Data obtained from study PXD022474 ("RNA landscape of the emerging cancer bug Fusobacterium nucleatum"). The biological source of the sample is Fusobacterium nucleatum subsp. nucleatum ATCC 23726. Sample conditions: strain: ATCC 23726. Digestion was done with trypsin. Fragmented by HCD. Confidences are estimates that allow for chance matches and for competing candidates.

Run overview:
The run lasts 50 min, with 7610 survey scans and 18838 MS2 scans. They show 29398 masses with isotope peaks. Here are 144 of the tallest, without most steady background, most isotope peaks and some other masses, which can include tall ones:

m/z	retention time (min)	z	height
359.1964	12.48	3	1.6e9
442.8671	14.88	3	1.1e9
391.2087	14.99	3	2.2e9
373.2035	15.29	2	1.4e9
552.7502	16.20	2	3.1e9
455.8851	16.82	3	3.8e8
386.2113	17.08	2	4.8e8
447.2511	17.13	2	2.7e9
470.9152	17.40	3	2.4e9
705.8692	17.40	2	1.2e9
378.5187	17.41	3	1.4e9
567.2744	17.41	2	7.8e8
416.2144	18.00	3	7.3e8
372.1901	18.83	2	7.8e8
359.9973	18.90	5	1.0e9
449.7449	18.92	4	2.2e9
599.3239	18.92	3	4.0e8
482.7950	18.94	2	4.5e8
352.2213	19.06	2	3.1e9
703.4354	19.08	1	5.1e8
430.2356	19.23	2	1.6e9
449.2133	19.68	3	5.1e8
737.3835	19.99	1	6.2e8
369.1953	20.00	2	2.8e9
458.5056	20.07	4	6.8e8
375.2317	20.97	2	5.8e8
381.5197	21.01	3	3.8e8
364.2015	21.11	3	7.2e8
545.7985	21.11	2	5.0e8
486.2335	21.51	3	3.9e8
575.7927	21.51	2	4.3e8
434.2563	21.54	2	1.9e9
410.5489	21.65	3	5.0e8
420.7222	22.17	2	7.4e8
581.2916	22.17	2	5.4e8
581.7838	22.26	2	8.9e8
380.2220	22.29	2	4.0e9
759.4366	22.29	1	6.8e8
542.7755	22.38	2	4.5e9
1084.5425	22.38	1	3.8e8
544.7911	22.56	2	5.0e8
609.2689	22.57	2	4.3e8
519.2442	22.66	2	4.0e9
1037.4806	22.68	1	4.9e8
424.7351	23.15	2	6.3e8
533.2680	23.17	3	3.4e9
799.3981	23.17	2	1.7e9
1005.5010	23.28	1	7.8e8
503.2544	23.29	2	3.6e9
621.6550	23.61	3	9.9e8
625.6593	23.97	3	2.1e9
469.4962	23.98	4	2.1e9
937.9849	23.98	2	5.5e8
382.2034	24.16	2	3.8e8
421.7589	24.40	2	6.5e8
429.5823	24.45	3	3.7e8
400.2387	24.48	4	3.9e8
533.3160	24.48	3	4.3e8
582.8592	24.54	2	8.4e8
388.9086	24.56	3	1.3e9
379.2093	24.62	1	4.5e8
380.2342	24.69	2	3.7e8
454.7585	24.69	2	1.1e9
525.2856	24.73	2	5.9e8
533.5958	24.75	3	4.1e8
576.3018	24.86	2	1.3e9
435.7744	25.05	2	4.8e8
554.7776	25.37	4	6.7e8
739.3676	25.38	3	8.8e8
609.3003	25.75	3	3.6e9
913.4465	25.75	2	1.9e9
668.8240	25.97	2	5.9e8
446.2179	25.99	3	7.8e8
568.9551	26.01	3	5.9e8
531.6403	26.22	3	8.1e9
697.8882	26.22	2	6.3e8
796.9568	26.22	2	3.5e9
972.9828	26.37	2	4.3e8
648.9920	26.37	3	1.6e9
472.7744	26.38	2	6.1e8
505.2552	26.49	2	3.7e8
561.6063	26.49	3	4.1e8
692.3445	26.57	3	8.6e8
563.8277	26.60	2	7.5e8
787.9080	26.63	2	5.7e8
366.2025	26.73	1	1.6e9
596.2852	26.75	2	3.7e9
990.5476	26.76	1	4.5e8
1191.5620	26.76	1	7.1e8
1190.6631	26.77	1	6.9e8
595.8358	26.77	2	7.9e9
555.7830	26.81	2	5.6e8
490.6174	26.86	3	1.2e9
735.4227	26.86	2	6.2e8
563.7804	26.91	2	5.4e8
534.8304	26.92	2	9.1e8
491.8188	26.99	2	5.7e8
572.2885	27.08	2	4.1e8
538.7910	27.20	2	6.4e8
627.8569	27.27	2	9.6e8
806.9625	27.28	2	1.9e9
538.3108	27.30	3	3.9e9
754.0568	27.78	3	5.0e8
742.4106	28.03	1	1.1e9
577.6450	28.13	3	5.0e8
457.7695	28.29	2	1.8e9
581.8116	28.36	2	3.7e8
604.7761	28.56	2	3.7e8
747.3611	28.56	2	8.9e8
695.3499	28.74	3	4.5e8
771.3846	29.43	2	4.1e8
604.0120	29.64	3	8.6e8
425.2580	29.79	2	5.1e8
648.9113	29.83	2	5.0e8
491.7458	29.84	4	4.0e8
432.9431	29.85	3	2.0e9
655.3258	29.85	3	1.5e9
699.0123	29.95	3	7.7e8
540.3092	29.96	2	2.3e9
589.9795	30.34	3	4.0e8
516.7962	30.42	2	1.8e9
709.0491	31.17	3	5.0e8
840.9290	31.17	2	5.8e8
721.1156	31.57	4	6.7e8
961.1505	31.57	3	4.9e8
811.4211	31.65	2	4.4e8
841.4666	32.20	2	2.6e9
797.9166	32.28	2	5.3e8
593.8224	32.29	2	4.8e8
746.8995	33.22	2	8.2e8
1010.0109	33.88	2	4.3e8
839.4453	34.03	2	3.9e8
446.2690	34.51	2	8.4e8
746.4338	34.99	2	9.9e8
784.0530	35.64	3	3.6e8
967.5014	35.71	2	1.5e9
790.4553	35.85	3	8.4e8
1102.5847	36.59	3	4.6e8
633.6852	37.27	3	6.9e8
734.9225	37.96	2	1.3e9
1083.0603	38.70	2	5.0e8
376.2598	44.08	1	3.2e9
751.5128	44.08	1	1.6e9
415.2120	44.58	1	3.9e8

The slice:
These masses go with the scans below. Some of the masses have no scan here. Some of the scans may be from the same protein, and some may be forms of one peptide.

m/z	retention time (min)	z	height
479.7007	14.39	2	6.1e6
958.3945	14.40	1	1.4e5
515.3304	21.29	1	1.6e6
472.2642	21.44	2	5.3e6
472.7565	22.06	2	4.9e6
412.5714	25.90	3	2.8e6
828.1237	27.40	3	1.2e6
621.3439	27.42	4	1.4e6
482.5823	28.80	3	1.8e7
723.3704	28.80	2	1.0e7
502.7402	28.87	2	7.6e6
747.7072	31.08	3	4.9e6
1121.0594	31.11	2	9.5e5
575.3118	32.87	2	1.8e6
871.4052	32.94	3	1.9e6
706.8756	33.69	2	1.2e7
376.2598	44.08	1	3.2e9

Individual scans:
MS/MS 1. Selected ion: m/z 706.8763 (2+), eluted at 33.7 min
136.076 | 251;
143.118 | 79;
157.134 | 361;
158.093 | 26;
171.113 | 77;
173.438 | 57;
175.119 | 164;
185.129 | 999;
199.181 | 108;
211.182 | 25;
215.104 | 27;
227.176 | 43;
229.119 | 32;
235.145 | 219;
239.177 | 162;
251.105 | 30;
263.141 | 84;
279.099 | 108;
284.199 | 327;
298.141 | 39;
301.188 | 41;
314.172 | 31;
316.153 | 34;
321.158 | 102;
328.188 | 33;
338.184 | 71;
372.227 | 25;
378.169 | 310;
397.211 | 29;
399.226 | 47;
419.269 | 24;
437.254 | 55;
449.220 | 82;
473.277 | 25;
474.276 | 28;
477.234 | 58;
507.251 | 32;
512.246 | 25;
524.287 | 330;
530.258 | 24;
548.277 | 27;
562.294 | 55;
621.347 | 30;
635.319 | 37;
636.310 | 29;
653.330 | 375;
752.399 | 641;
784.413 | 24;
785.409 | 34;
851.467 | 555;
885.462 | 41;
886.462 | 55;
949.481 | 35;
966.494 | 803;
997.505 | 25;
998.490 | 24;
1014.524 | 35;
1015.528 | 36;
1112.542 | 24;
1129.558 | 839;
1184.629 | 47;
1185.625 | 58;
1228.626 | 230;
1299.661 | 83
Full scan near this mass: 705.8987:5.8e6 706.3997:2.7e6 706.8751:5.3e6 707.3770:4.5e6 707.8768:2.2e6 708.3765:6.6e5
Ion assignments:
175.12 y1 +R
338.18 y2 +Y
437.25 y3 +V
524.29 y4 +S
653.33 y5 +E
752.40 y6 +V
851.47 y7 +V
966.49 y8 +D
1129.56 y9 +Y
1228.63 y10 +V
1299.66 y11 +A
185.13 b2 +LA
284.20 b3 +V
562.29 b5 +YD
158.09 y1-NH3
321.16 y2-NH3
635.32 y5-H2O
1112.54 y9-NH3
157.13 a2
143.12 internal AV-CO
171.11 internal AV
215.10 internal DV
229.12 internal VE
235.15 internal VY-CO
251.11 internal YD-CO
263.14 internal VY
279.10 internal YD
298.14 internal VES-H2O
314.17 internal DVV
316.15 internal VES
328.19 internal VVE
378.17 internal VYD
477.23 internal VYDV
136.08 Imm-Y
Candidate peptides:
* LAVYDVVESVYR: 99%
From: Aminotransferase (HMPREF0397_0747, D5RC12)

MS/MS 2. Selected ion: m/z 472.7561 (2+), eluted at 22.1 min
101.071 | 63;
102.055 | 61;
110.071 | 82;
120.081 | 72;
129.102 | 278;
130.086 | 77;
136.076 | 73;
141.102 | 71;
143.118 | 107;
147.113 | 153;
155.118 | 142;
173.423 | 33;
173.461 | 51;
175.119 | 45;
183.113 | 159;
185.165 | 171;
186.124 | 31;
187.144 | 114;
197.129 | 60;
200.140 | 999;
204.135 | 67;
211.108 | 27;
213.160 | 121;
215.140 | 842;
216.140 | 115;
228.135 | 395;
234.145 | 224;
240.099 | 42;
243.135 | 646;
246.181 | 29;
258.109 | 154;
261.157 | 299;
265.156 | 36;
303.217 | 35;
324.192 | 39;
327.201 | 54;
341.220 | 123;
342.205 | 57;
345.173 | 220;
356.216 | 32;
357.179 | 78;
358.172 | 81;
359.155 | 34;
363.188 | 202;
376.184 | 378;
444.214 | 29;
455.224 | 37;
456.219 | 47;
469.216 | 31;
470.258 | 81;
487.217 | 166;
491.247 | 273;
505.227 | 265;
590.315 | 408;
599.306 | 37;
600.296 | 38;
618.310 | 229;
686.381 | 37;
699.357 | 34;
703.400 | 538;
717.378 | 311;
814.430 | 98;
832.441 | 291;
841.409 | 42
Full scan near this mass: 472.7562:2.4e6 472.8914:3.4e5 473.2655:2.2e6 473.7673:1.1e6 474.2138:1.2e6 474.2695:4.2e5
Ion assignments:
147.11 y1 +K
204.14 y2 +G
261.16 y3 +G
376.18 y4 +N[Deamidated]
505.23 y5 +E
618.31 y6 +I
717.38 y7 +V
228.14 b2 +NI
327.20 b3 +V
129.10 y1-H2O
130.09 y1-NH3
186.12 y2-H2O
358.17 y4-H2O
359.16 y4-NH3
487.22 y5-H2O
600.30 y6-H2O
211.11 b2-NH3
200.14 a2
324.19 internal VIE-H2O
342.21 internal VIE
102.06 Imm-E
Candidate peptides:
* NIVIEN[Deamidated]GGK: 99%
From: Aminotransferase (HMPREF0397_0747, D5RC12)

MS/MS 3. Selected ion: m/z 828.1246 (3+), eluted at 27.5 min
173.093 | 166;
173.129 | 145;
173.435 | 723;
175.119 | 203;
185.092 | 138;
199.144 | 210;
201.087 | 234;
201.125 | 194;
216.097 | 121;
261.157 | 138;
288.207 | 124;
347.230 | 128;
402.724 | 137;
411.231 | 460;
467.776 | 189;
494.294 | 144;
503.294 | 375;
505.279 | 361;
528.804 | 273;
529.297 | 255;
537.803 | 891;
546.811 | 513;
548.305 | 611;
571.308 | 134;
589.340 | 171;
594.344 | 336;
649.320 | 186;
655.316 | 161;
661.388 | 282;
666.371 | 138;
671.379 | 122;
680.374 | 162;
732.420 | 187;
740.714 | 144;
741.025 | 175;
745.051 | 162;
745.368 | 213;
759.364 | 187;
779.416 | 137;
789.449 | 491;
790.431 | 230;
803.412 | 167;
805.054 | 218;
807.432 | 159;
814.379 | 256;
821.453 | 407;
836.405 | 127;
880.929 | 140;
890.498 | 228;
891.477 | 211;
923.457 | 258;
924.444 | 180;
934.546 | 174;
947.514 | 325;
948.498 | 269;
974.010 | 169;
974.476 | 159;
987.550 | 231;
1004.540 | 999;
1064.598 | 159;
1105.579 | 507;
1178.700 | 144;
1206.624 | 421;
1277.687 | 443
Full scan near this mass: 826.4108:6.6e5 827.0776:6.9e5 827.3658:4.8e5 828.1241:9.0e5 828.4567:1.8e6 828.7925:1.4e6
Ion assignments:
347.23 y3 +TVK
548.31 y5 +SN
661.39 y6 +I
732.42 y7 +A
789.45 y8 +G
890.50 y9 +T
947.51 y10 +G
1004.54 y11 +G
1105.58 y12 +T
1206.62 y13 +T
1277.69 y14 +A
201.09 b2 +EA
571.31 b5 +LKE
821.45 b7 +LH
411.23 b7(2+)
934.55 b8 +I
467.78 b8(2+)
503.29 b9(2+) +A
546.81 b10(2+) +S
891.48 y19-NH3(2+)
666.37 b6-H2O
402.72 b7-NH3(2+)
987.55 b9-H2O
494.29 b9-H2O(2+)
537.80 b10-H2O(2+)
594.34 b11-H2O(2+)
680.37 b13-H2O(2+)
173.09 a2
173.13 internal SI-CO
201.13 internal SI
216.10 internal NT
Candidate peptides:
* EALKELHIASIATTGGTGAISNTVK: 99%
From: Aminotransferase (HMPREF0397_0747, D5RC12)

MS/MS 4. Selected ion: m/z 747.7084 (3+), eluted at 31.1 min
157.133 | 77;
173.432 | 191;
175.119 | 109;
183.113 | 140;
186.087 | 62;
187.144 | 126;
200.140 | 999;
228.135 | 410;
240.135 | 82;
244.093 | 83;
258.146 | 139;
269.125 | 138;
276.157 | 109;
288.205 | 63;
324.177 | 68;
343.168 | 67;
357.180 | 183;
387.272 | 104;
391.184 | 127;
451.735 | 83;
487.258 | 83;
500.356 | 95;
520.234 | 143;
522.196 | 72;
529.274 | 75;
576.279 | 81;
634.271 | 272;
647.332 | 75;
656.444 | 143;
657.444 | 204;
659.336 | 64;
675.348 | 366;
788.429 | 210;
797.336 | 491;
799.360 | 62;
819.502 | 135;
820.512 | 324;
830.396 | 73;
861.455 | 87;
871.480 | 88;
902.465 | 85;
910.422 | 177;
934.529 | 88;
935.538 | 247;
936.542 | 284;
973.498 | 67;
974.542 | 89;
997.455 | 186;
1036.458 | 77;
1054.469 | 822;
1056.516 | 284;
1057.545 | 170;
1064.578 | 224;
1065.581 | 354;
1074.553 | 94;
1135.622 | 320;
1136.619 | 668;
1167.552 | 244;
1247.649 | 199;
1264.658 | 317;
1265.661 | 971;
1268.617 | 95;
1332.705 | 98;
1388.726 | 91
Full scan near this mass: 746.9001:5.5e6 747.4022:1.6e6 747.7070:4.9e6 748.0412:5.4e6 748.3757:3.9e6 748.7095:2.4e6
Ion assignments:
276.16 y2 +EK
391.18 y3 +D
520.23 y4 +E
634.27 y5 +N
797.34 y6 +Y
910.42 y7 +L
997.46 y8 +S
1054.47 y9 +G
1167.55 y10 +I
1268.62 y11 +T
576.28 b5
675.35 b6 +V
788.43 b7 +I
902.47 b8 +N
451.74 b8(2+)
973.50 b9 +A
487.26 b9(2+)
1074.55 b10 +T
861.46 b16(2+)
258.15 y2-H2O
1036.46 y9-H2O
1057.55 b10-NH3
529.27 b10-NH3(2+)
Candidate peptides:
* FGKENVINATIGSLYNEDEK: 99%
From: Aminotransferase (HMPREF0397_0747, D5RC12)

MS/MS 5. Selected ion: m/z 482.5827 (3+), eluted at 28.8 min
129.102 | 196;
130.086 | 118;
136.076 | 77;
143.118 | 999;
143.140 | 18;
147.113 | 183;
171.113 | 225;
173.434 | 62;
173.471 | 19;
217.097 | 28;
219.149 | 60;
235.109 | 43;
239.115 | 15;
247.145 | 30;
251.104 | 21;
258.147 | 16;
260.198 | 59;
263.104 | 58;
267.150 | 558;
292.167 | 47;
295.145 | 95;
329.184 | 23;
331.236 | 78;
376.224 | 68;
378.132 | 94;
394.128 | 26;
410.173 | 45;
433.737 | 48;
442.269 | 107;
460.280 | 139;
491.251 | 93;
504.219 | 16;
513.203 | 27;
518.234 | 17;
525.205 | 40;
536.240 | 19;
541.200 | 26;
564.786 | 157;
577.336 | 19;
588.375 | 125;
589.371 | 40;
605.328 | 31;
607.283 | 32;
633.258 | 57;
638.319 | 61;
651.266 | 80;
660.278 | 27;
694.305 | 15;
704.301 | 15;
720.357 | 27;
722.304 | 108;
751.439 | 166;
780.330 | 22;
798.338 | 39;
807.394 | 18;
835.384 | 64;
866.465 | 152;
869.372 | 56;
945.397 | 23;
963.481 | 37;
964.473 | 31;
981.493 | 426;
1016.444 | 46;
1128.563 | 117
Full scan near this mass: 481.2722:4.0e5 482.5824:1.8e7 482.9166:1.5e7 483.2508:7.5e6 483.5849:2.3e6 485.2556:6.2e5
Ion assignments:
147.11 y1 +K
260.20 y2 +L
331.24 y3 +A
460.28 y4 +E
588.38 y5 +K
751.44 y6 +Y
376.22 y6(2+)
866.47 y7 +D
433.74 y7(2+)
981.49 y8 +D
491.25 y8(2+)
1128.56 y9 +F
564.79 y9(2+)
638.32 y10(2+) +F
171.11 b2 +AV
129.10 y1-H2O
130.09 y1-NH3
442.27 y4-H2O
963.48 y8-H2O
964.47 y8-NH3
143.12 a2
219.15 internal VF-CO
235.11 internal FD-CO
247.15 internal VF
258.15 internal KE
263.10 internal FD
267.15 internal FF-CO
292.17 internal YK
295.15 internal FF
329.18 internal KEA
378.13 internal FDD
394.13 internal DDY
410.17 internal FFD
536.24 internal DYKE
136.08 Imm-Y
Candidate peptides:
* AVFFDDYKEALK: 99%
From: Aminotransferase (HMPREF0397_0747, D5RC12)

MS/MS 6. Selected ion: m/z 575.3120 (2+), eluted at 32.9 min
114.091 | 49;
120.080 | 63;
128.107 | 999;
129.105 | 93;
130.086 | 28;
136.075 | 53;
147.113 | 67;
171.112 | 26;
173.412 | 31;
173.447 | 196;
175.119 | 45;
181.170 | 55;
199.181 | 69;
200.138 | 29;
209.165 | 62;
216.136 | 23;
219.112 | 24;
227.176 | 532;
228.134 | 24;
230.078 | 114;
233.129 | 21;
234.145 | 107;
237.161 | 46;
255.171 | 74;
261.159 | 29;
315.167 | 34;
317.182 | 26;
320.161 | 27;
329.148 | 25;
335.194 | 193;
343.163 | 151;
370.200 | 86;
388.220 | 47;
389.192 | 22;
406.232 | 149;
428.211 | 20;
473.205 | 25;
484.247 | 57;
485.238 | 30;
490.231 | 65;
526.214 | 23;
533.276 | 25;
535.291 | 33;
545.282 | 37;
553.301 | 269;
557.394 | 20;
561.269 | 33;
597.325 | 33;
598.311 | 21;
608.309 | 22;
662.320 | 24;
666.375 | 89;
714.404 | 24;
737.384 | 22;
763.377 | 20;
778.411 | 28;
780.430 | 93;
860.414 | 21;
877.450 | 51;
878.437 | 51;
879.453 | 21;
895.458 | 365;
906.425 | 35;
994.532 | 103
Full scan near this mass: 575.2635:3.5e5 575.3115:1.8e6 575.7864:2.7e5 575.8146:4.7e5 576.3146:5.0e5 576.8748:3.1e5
Ion assignments:
147.11 y1 +K
234.15 y2 +S
335.19 y3 +T
406.23 y4 +A
553.30 y5 +F
666.38 y6 +I
780.43 y7 +N
895.46 y8 +D
994.53 y9 +V
255.17 b2 +[Acetyl]-LV
370.20 b3 +D
484.25 b4 +N
597.33 b5 +I
130.09 y1-NH3
216.14 y2-H2O
317.18 y3-H2O
388.22 y4-H2O
535.29 y5-H2O
877.45 y8-H2O
878.44 y8-NH3
237.16 b2-H2O
128.11 a1
227.18 a2
200.14 internal NI-CO
219.11 internal FA
228.13 internal NI
230.08 internal DN
261.16 internal IF
320.16 internal FAT
329.15 internal VDN
343.16 internal DNI
490.23 internal DNIF
120.08 Imm-F
Candidate peptides:
* [Acetyl]-LVDNIFATSK: 85%
From: Aminotransferase (HMPREF0397_0747, D5RC12)

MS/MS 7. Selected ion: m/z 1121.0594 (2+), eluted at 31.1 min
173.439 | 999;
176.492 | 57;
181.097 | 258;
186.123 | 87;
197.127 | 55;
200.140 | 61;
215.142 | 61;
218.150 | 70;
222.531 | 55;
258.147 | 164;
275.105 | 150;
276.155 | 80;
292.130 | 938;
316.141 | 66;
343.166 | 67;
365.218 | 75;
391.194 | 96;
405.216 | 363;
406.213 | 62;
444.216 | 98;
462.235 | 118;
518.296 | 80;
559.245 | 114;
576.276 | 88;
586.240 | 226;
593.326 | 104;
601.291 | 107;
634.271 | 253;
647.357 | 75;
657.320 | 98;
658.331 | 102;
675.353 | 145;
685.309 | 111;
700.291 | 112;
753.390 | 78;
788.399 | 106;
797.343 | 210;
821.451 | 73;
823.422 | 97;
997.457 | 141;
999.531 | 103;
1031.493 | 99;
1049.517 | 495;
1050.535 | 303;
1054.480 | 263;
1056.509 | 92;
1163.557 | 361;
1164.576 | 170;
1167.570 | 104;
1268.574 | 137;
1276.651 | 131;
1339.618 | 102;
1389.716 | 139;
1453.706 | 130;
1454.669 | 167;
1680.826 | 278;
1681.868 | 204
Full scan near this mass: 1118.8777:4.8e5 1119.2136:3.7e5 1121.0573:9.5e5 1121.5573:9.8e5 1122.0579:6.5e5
Same neutral mass as scan 4, at another charge and at about the same time. The peaks in common include that scan's b6, y2, y3, y5, y6, y8, y9 and y10.
Ion assignments:
276.16 y2 +EK
391.19 y3 +D
634.27 y5 +NE
797.34 y6 +Y
997.46 y8 +SL
1054.48 y9 +G
1167.57 y10 +I
1339.62 y12 +AT
1453.71 y13 +N
462.24 b4
576.28 b5 +N
675.35 b6 +V
258.15 y2-H2O
444.22 b4-H2O
559.25 b5-NH3
658.33 b6-NH3
647.36 a6
343.17 internal ENV
Candidate peptides:
* FGKENVINATIGSLYNEDEK: 99%
From: Aminotransferase (HMPREF0397_0747, D5RC12)

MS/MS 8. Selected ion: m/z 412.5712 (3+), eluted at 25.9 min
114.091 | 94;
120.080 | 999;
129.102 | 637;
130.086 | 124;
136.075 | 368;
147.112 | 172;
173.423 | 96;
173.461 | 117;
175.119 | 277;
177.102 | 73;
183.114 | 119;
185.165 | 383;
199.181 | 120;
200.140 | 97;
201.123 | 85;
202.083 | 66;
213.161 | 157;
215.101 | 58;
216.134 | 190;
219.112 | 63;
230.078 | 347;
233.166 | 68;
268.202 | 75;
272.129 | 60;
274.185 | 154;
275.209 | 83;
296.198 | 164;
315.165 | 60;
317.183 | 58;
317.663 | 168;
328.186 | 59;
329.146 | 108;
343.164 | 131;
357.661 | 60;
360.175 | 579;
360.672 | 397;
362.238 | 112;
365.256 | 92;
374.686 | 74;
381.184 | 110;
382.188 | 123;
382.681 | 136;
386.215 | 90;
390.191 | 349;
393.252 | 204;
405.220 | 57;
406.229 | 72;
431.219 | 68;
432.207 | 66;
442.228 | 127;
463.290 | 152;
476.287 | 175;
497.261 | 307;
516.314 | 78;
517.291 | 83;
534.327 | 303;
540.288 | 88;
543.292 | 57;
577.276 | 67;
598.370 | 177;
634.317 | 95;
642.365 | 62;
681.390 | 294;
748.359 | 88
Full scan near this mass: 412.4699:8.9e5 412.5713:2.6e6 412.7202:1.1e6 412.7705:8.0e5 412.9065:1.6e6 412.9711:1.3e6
Ion assignments:
147.11 y1 +K
275.21 y2 +K
362.24 y3 +S
463.29 y4 +T
534.33 y5 +A
681.39 y6 +F
213.16 b2 +LV
328.19 b3 +D
442.23 b4 +N
129.10 y1-H2O
130.09 y1-NH3
516.31 y5-H2O
517.29 y5-NH3
185.17 a2
317.18 internal TSK
329.15 internal VDN
120.08 Imm-F
Candidate peptides:
* LVDNIFATSKK: 99%
From: Aminotransferase (HMPREF0397_0747, D5RC12)

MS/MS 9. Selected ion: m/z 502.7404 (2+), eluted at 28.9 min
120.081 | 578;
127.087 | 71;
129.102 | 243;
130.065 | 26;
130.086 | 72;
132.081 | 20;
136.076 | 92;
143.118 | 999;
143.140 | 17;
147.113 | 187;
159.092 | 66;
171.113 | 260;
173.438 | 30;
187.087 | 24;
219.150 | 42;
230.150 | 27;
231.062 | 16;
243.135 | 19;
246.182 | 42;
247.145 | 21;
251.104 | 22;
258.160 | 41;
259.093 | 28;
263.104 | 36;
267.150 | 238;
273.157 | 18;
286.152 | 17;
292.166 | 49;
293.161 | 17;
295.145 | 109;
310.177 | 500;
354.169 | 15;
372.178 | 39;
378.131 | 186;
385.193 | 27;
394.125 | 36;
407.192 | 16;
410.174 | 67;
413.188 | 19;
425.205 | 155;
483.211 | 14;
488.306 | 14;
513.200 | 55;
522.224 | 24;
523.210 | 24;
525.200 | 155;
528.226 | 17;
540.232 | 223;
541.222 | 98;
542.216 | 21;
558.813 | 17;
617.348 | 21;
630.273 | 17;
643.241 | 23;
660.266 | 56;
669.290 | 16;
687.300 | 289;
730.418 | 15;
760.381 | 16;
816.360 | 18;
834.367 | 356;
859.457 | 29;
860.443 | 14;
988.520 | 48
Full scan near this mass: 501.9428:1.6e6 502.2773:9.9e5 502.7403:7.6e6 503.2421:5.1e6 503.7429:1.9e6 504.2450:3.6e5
Against scan 5, the neutral mass is about 441.26 Da lighter. The peaks in common include that scan's b2 and y1. Shifted by that mass: that scan's y6 to 310.18 (y2 here), y7 to 425.21 (y3 here), y8 to 540.23 (y4 here), y9 to 687.30 (y5 here).
Ion assignments:
147.11 y1 +K
310.18 y2 +Y
425.21 y3 +D
540.23 y4 +D
687.30 y5 +F
834.37 y6 +F
171.11 b2 +AV
129.10 y1-H2O
130.09 y1-NH3
292.17 y2-H2O
407.19 y3-H2O
522.22 y4-H2O
523.21 y4-NH3
669.29 y5-H2O
816.36 y6-H2O
143.12 a2
219.15 internal VF-CO
231.06 internal DD
247.15 internal VF
263.10 internal FD
267.15 internal FF-CO
295.15 internal FF
378.13 internal FDD
394.13 internal DDY
410.17 internal FFD
525.20 internal FFDD
120.08 Imm-F
136.08 Imm-Y
Candidate peptides:
* AVFFDDYK: 99%
From: Aminotransferase (HMPREF0397_0747, D5RC12)

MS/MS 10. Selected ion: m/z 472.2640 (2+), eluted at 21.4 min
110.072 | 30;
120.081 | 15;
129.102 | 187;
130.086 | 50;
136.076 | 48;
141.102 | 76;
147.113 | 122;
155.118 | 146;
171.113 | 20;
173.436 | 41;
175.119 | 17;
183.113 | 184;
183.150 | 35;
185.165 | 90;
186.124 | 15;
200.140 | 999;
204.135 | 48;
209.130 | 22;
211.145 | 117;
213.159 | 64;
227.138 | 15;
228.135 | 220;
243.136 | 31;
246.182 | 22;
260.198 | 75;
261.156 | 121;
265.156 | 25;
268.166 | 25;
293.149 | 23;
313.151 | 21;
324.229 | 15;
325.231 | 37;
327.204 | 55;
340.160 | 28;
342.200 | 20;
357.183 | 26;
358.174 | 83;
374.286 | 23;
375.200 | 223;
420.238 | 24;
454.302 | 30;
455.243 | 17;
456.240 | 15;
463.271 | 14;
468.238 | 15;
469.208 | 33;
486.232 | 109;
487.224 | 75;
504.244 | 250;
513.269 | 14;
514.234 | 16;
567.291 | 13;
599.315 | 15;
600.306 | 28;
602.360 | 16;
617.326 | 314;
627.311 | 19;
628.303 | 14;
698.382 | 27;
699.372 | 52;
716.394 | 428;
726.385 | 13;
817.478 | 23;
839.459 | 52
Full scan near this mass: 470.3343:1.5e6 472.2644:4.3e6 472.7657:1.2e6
Compared with scan 2, this peptide measures about 0.98 Da lighter. Shared peaks include that scan's b2, b3, y1, y2 and y3. Shifted by that mass: scan 2's y4 to 375.20, y5 to 504.24, y6 to 617.33, y7 to 716.39.
Ion assignments:
147.11 y1 +K
204.14 y2 +G
261.16 y3 +G
375.20 y4 +N
504.24 y5 +E
617.33 y6 +I
716.39 y7 +V
228.14 b2 +NI
327.20 b3 +V
129.10 y1-H2O
130.09 y1-NH3
186.12 y2-H2O
358.17 y4-NH3
486.23 y5-H2O
599.32 y6-H2O
600.31 y6-NH3
698.38 y7-H2O
699.37 y7-NH3
200.14 a2
185.17 internal IV-CO
213.16 internal IV
243.14 internal IE
342.20 internal VIE
Candidate peptides:
* NIVIENGGK: 99%
From: Aminotransferase (HMPREF0397_0747, D5RC12)

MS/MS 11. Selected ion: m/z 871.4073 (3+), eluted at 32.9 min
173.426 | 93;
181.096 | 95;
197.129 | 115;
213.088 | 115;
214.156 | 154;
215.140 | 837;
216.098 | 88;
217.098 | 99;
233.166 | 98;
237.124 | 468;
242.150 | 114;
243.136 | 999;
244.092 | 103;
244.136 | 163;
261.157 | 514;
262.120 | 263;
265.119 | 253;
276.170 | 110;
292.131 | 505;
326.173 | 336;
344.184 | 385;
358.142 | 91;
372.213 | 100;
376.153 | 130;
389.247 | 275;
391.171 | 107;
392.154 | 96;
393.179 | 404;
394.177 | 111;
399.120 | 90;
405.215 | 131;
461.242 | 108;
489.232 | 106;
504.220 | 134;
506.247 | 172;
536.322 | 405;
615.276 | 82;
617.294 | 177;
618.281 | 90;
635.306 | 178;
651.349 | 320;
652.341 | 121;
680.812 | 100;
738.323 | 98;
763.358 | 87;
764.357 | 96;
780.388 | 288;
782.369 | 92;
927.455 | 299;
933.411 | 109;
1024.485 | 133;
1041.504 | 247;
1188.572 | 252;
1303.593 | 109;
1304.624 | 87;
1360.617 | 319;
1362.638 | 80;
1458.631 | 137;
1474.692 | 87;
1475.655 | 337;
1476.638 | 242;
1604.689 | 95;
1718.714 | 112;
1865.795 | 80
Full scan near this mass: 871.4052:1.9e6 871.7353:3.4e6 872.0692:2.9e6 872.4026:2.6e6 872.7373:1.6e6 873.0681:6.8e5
Ion assignments:
261.16 y2 +NK
389.25 y3 +K
536.32 y4 +F
651.35 y5 +D
326.17 y5(2+)
780.39 y6 +E
927.46 y7 +F
1041.50 y8 +N
1188.57 y9 +F
1303.59 y10 +D
1360.62 y11 +G
680.81 y11(2+)
243.14 b2 +IE
344.18 b3 +T
635.31 b5 +YQ
763.36 y6-NH3
1024.49 y8-NH3
489.23 b4-H2O
617.29 b5-H2O
618.28 b5-NH3
215.14 a2
214.16 internal QL-CO
216.10 internal NE-CO
237.12 internal TY-CO
242.15 internal QL
244.09 internal NE
262.12 internal FN
265.12 internal TY
276.17 internal FK
292.13 internal YQ
393.18 internal TYQ
405.22 internal YQL
Candidate peptides:
* IETYQLFNENGDFNFEDFKNK: 95%
From: Aminotransferase (HMPREF0397_0747, D5RC12)

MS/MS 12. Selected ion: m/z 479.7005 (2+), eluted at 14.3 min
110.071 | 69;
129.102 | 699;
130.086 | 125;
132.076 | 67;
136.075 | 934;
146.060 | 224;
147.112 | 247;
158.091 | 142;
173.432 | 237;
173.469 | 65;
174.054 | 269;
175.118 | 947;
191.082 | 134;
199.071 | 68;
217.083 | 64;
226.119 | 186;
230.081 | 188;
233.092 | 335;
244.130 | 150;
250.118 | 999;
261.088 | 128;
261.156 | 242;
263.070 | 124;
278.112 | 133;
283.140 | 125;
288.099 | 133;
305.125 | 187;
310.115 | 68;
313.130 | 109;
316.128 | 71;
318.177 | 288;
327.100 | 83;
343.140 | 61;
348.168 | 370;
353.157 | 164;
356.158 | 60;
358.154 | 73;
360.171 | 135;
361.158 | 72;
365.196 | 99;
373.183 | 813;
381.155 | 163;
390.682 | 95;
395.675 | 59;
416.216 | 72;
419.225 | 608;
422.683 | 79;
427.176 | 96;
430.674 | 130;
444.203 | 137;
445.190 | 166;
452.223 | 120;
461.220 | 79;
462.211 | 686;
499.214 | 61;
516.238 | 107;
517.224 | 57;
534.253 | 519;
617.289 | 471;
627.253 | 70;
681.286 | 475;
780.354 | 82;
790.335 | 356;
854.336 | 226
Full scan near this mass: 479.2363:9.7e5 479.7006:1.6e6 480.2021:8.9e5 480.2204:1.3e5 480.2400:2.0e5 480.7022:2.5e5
Ion assignments:
147.11 y1 +K
261.16 y2 +N
318.18 y3 +G
419.23 y4 +T
534.25 y5 +D
681.29 y6 +M[Oxidation]
422.68 y7(2+) +Y
278.11 b2 +NY
129.10 y1-H2O
130.09 y1-NH3
244.13 y2-NH3
516.24 y5-H2O
517.22 y5-NH3
617.29 y6-CH4SO
780.35 y7-CH4SO
390.68 y7-CH4SO(2+)
261.09 b2-NH3
250.12 a2
136.08 Imm-Y
Candidate peptides:
* NYM[Oxidation]DTGNK: 99%
From: Aminotransferase (HMPREF0397_0747, D5RC12)

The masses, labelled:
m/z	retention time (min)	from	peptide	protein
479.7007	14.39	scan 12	NYM[Oxidation]DTGNK	Aminotransferase (D5RC12)
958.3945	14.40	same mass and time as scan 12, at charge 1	NYM[Oxidation]DTGNK	Aminotransferase (D5RC12)
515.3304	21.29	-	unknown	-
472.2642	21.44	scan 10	NIVIENGGK	Aminotransferase (D5RC12)
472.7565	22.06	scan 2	NIVIEN[Deamidated]GGK	Aminotransferase (D5RC12)
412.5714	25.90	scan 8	LVDNIFATSKK	Aminotransferase (D5RC12)
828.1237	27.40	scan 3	EALKELHIASIATTGGTGAISNTVK	Aminotransferase (D5RC12)
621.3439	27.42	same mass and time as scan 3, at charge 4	EALKELHIASIATTGGTGAISNTVK	Aminotransferase (D5RC12)
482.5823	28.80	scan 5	AVFFDDYKEALK	Aminotransferase (D5RC12)
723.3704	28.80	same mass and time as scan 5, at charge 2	AVFFDDYKEALK	Aminotransferase (D5RC12)
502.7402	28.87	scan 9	AVFFDDYK	Aminotransferase (D5RC12)
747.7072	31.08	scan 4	FGKENVINATIGSLYNEDEK	Aminotransferase (D5RC12)
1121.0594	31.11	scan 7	FGKENVINATIGSLYNEDEK	Aminotransferase (D5RC12)
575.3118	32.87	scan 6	[Acetyl]-LVDNIFATSK	Aminotransferase (D5RC12)
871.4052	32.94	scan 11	IETYQLFNENGDFNFEDFKNK	Aminotransferase (D5RC12)
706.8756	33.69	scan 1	LAVYDVVESVYR	Aminotransferase (D5RC12)
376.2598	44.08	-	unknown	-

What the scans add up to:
- Scans 1, 2, 3, 4, 5, 6, 7, 8, 9, 10, 11 and 12: 10 peptides of Aminotransferase (HMPREF0397_0747, D5RC12). These scans cover residues 11-21, 29-60, 87-127 and 140-169 of its 415 residues.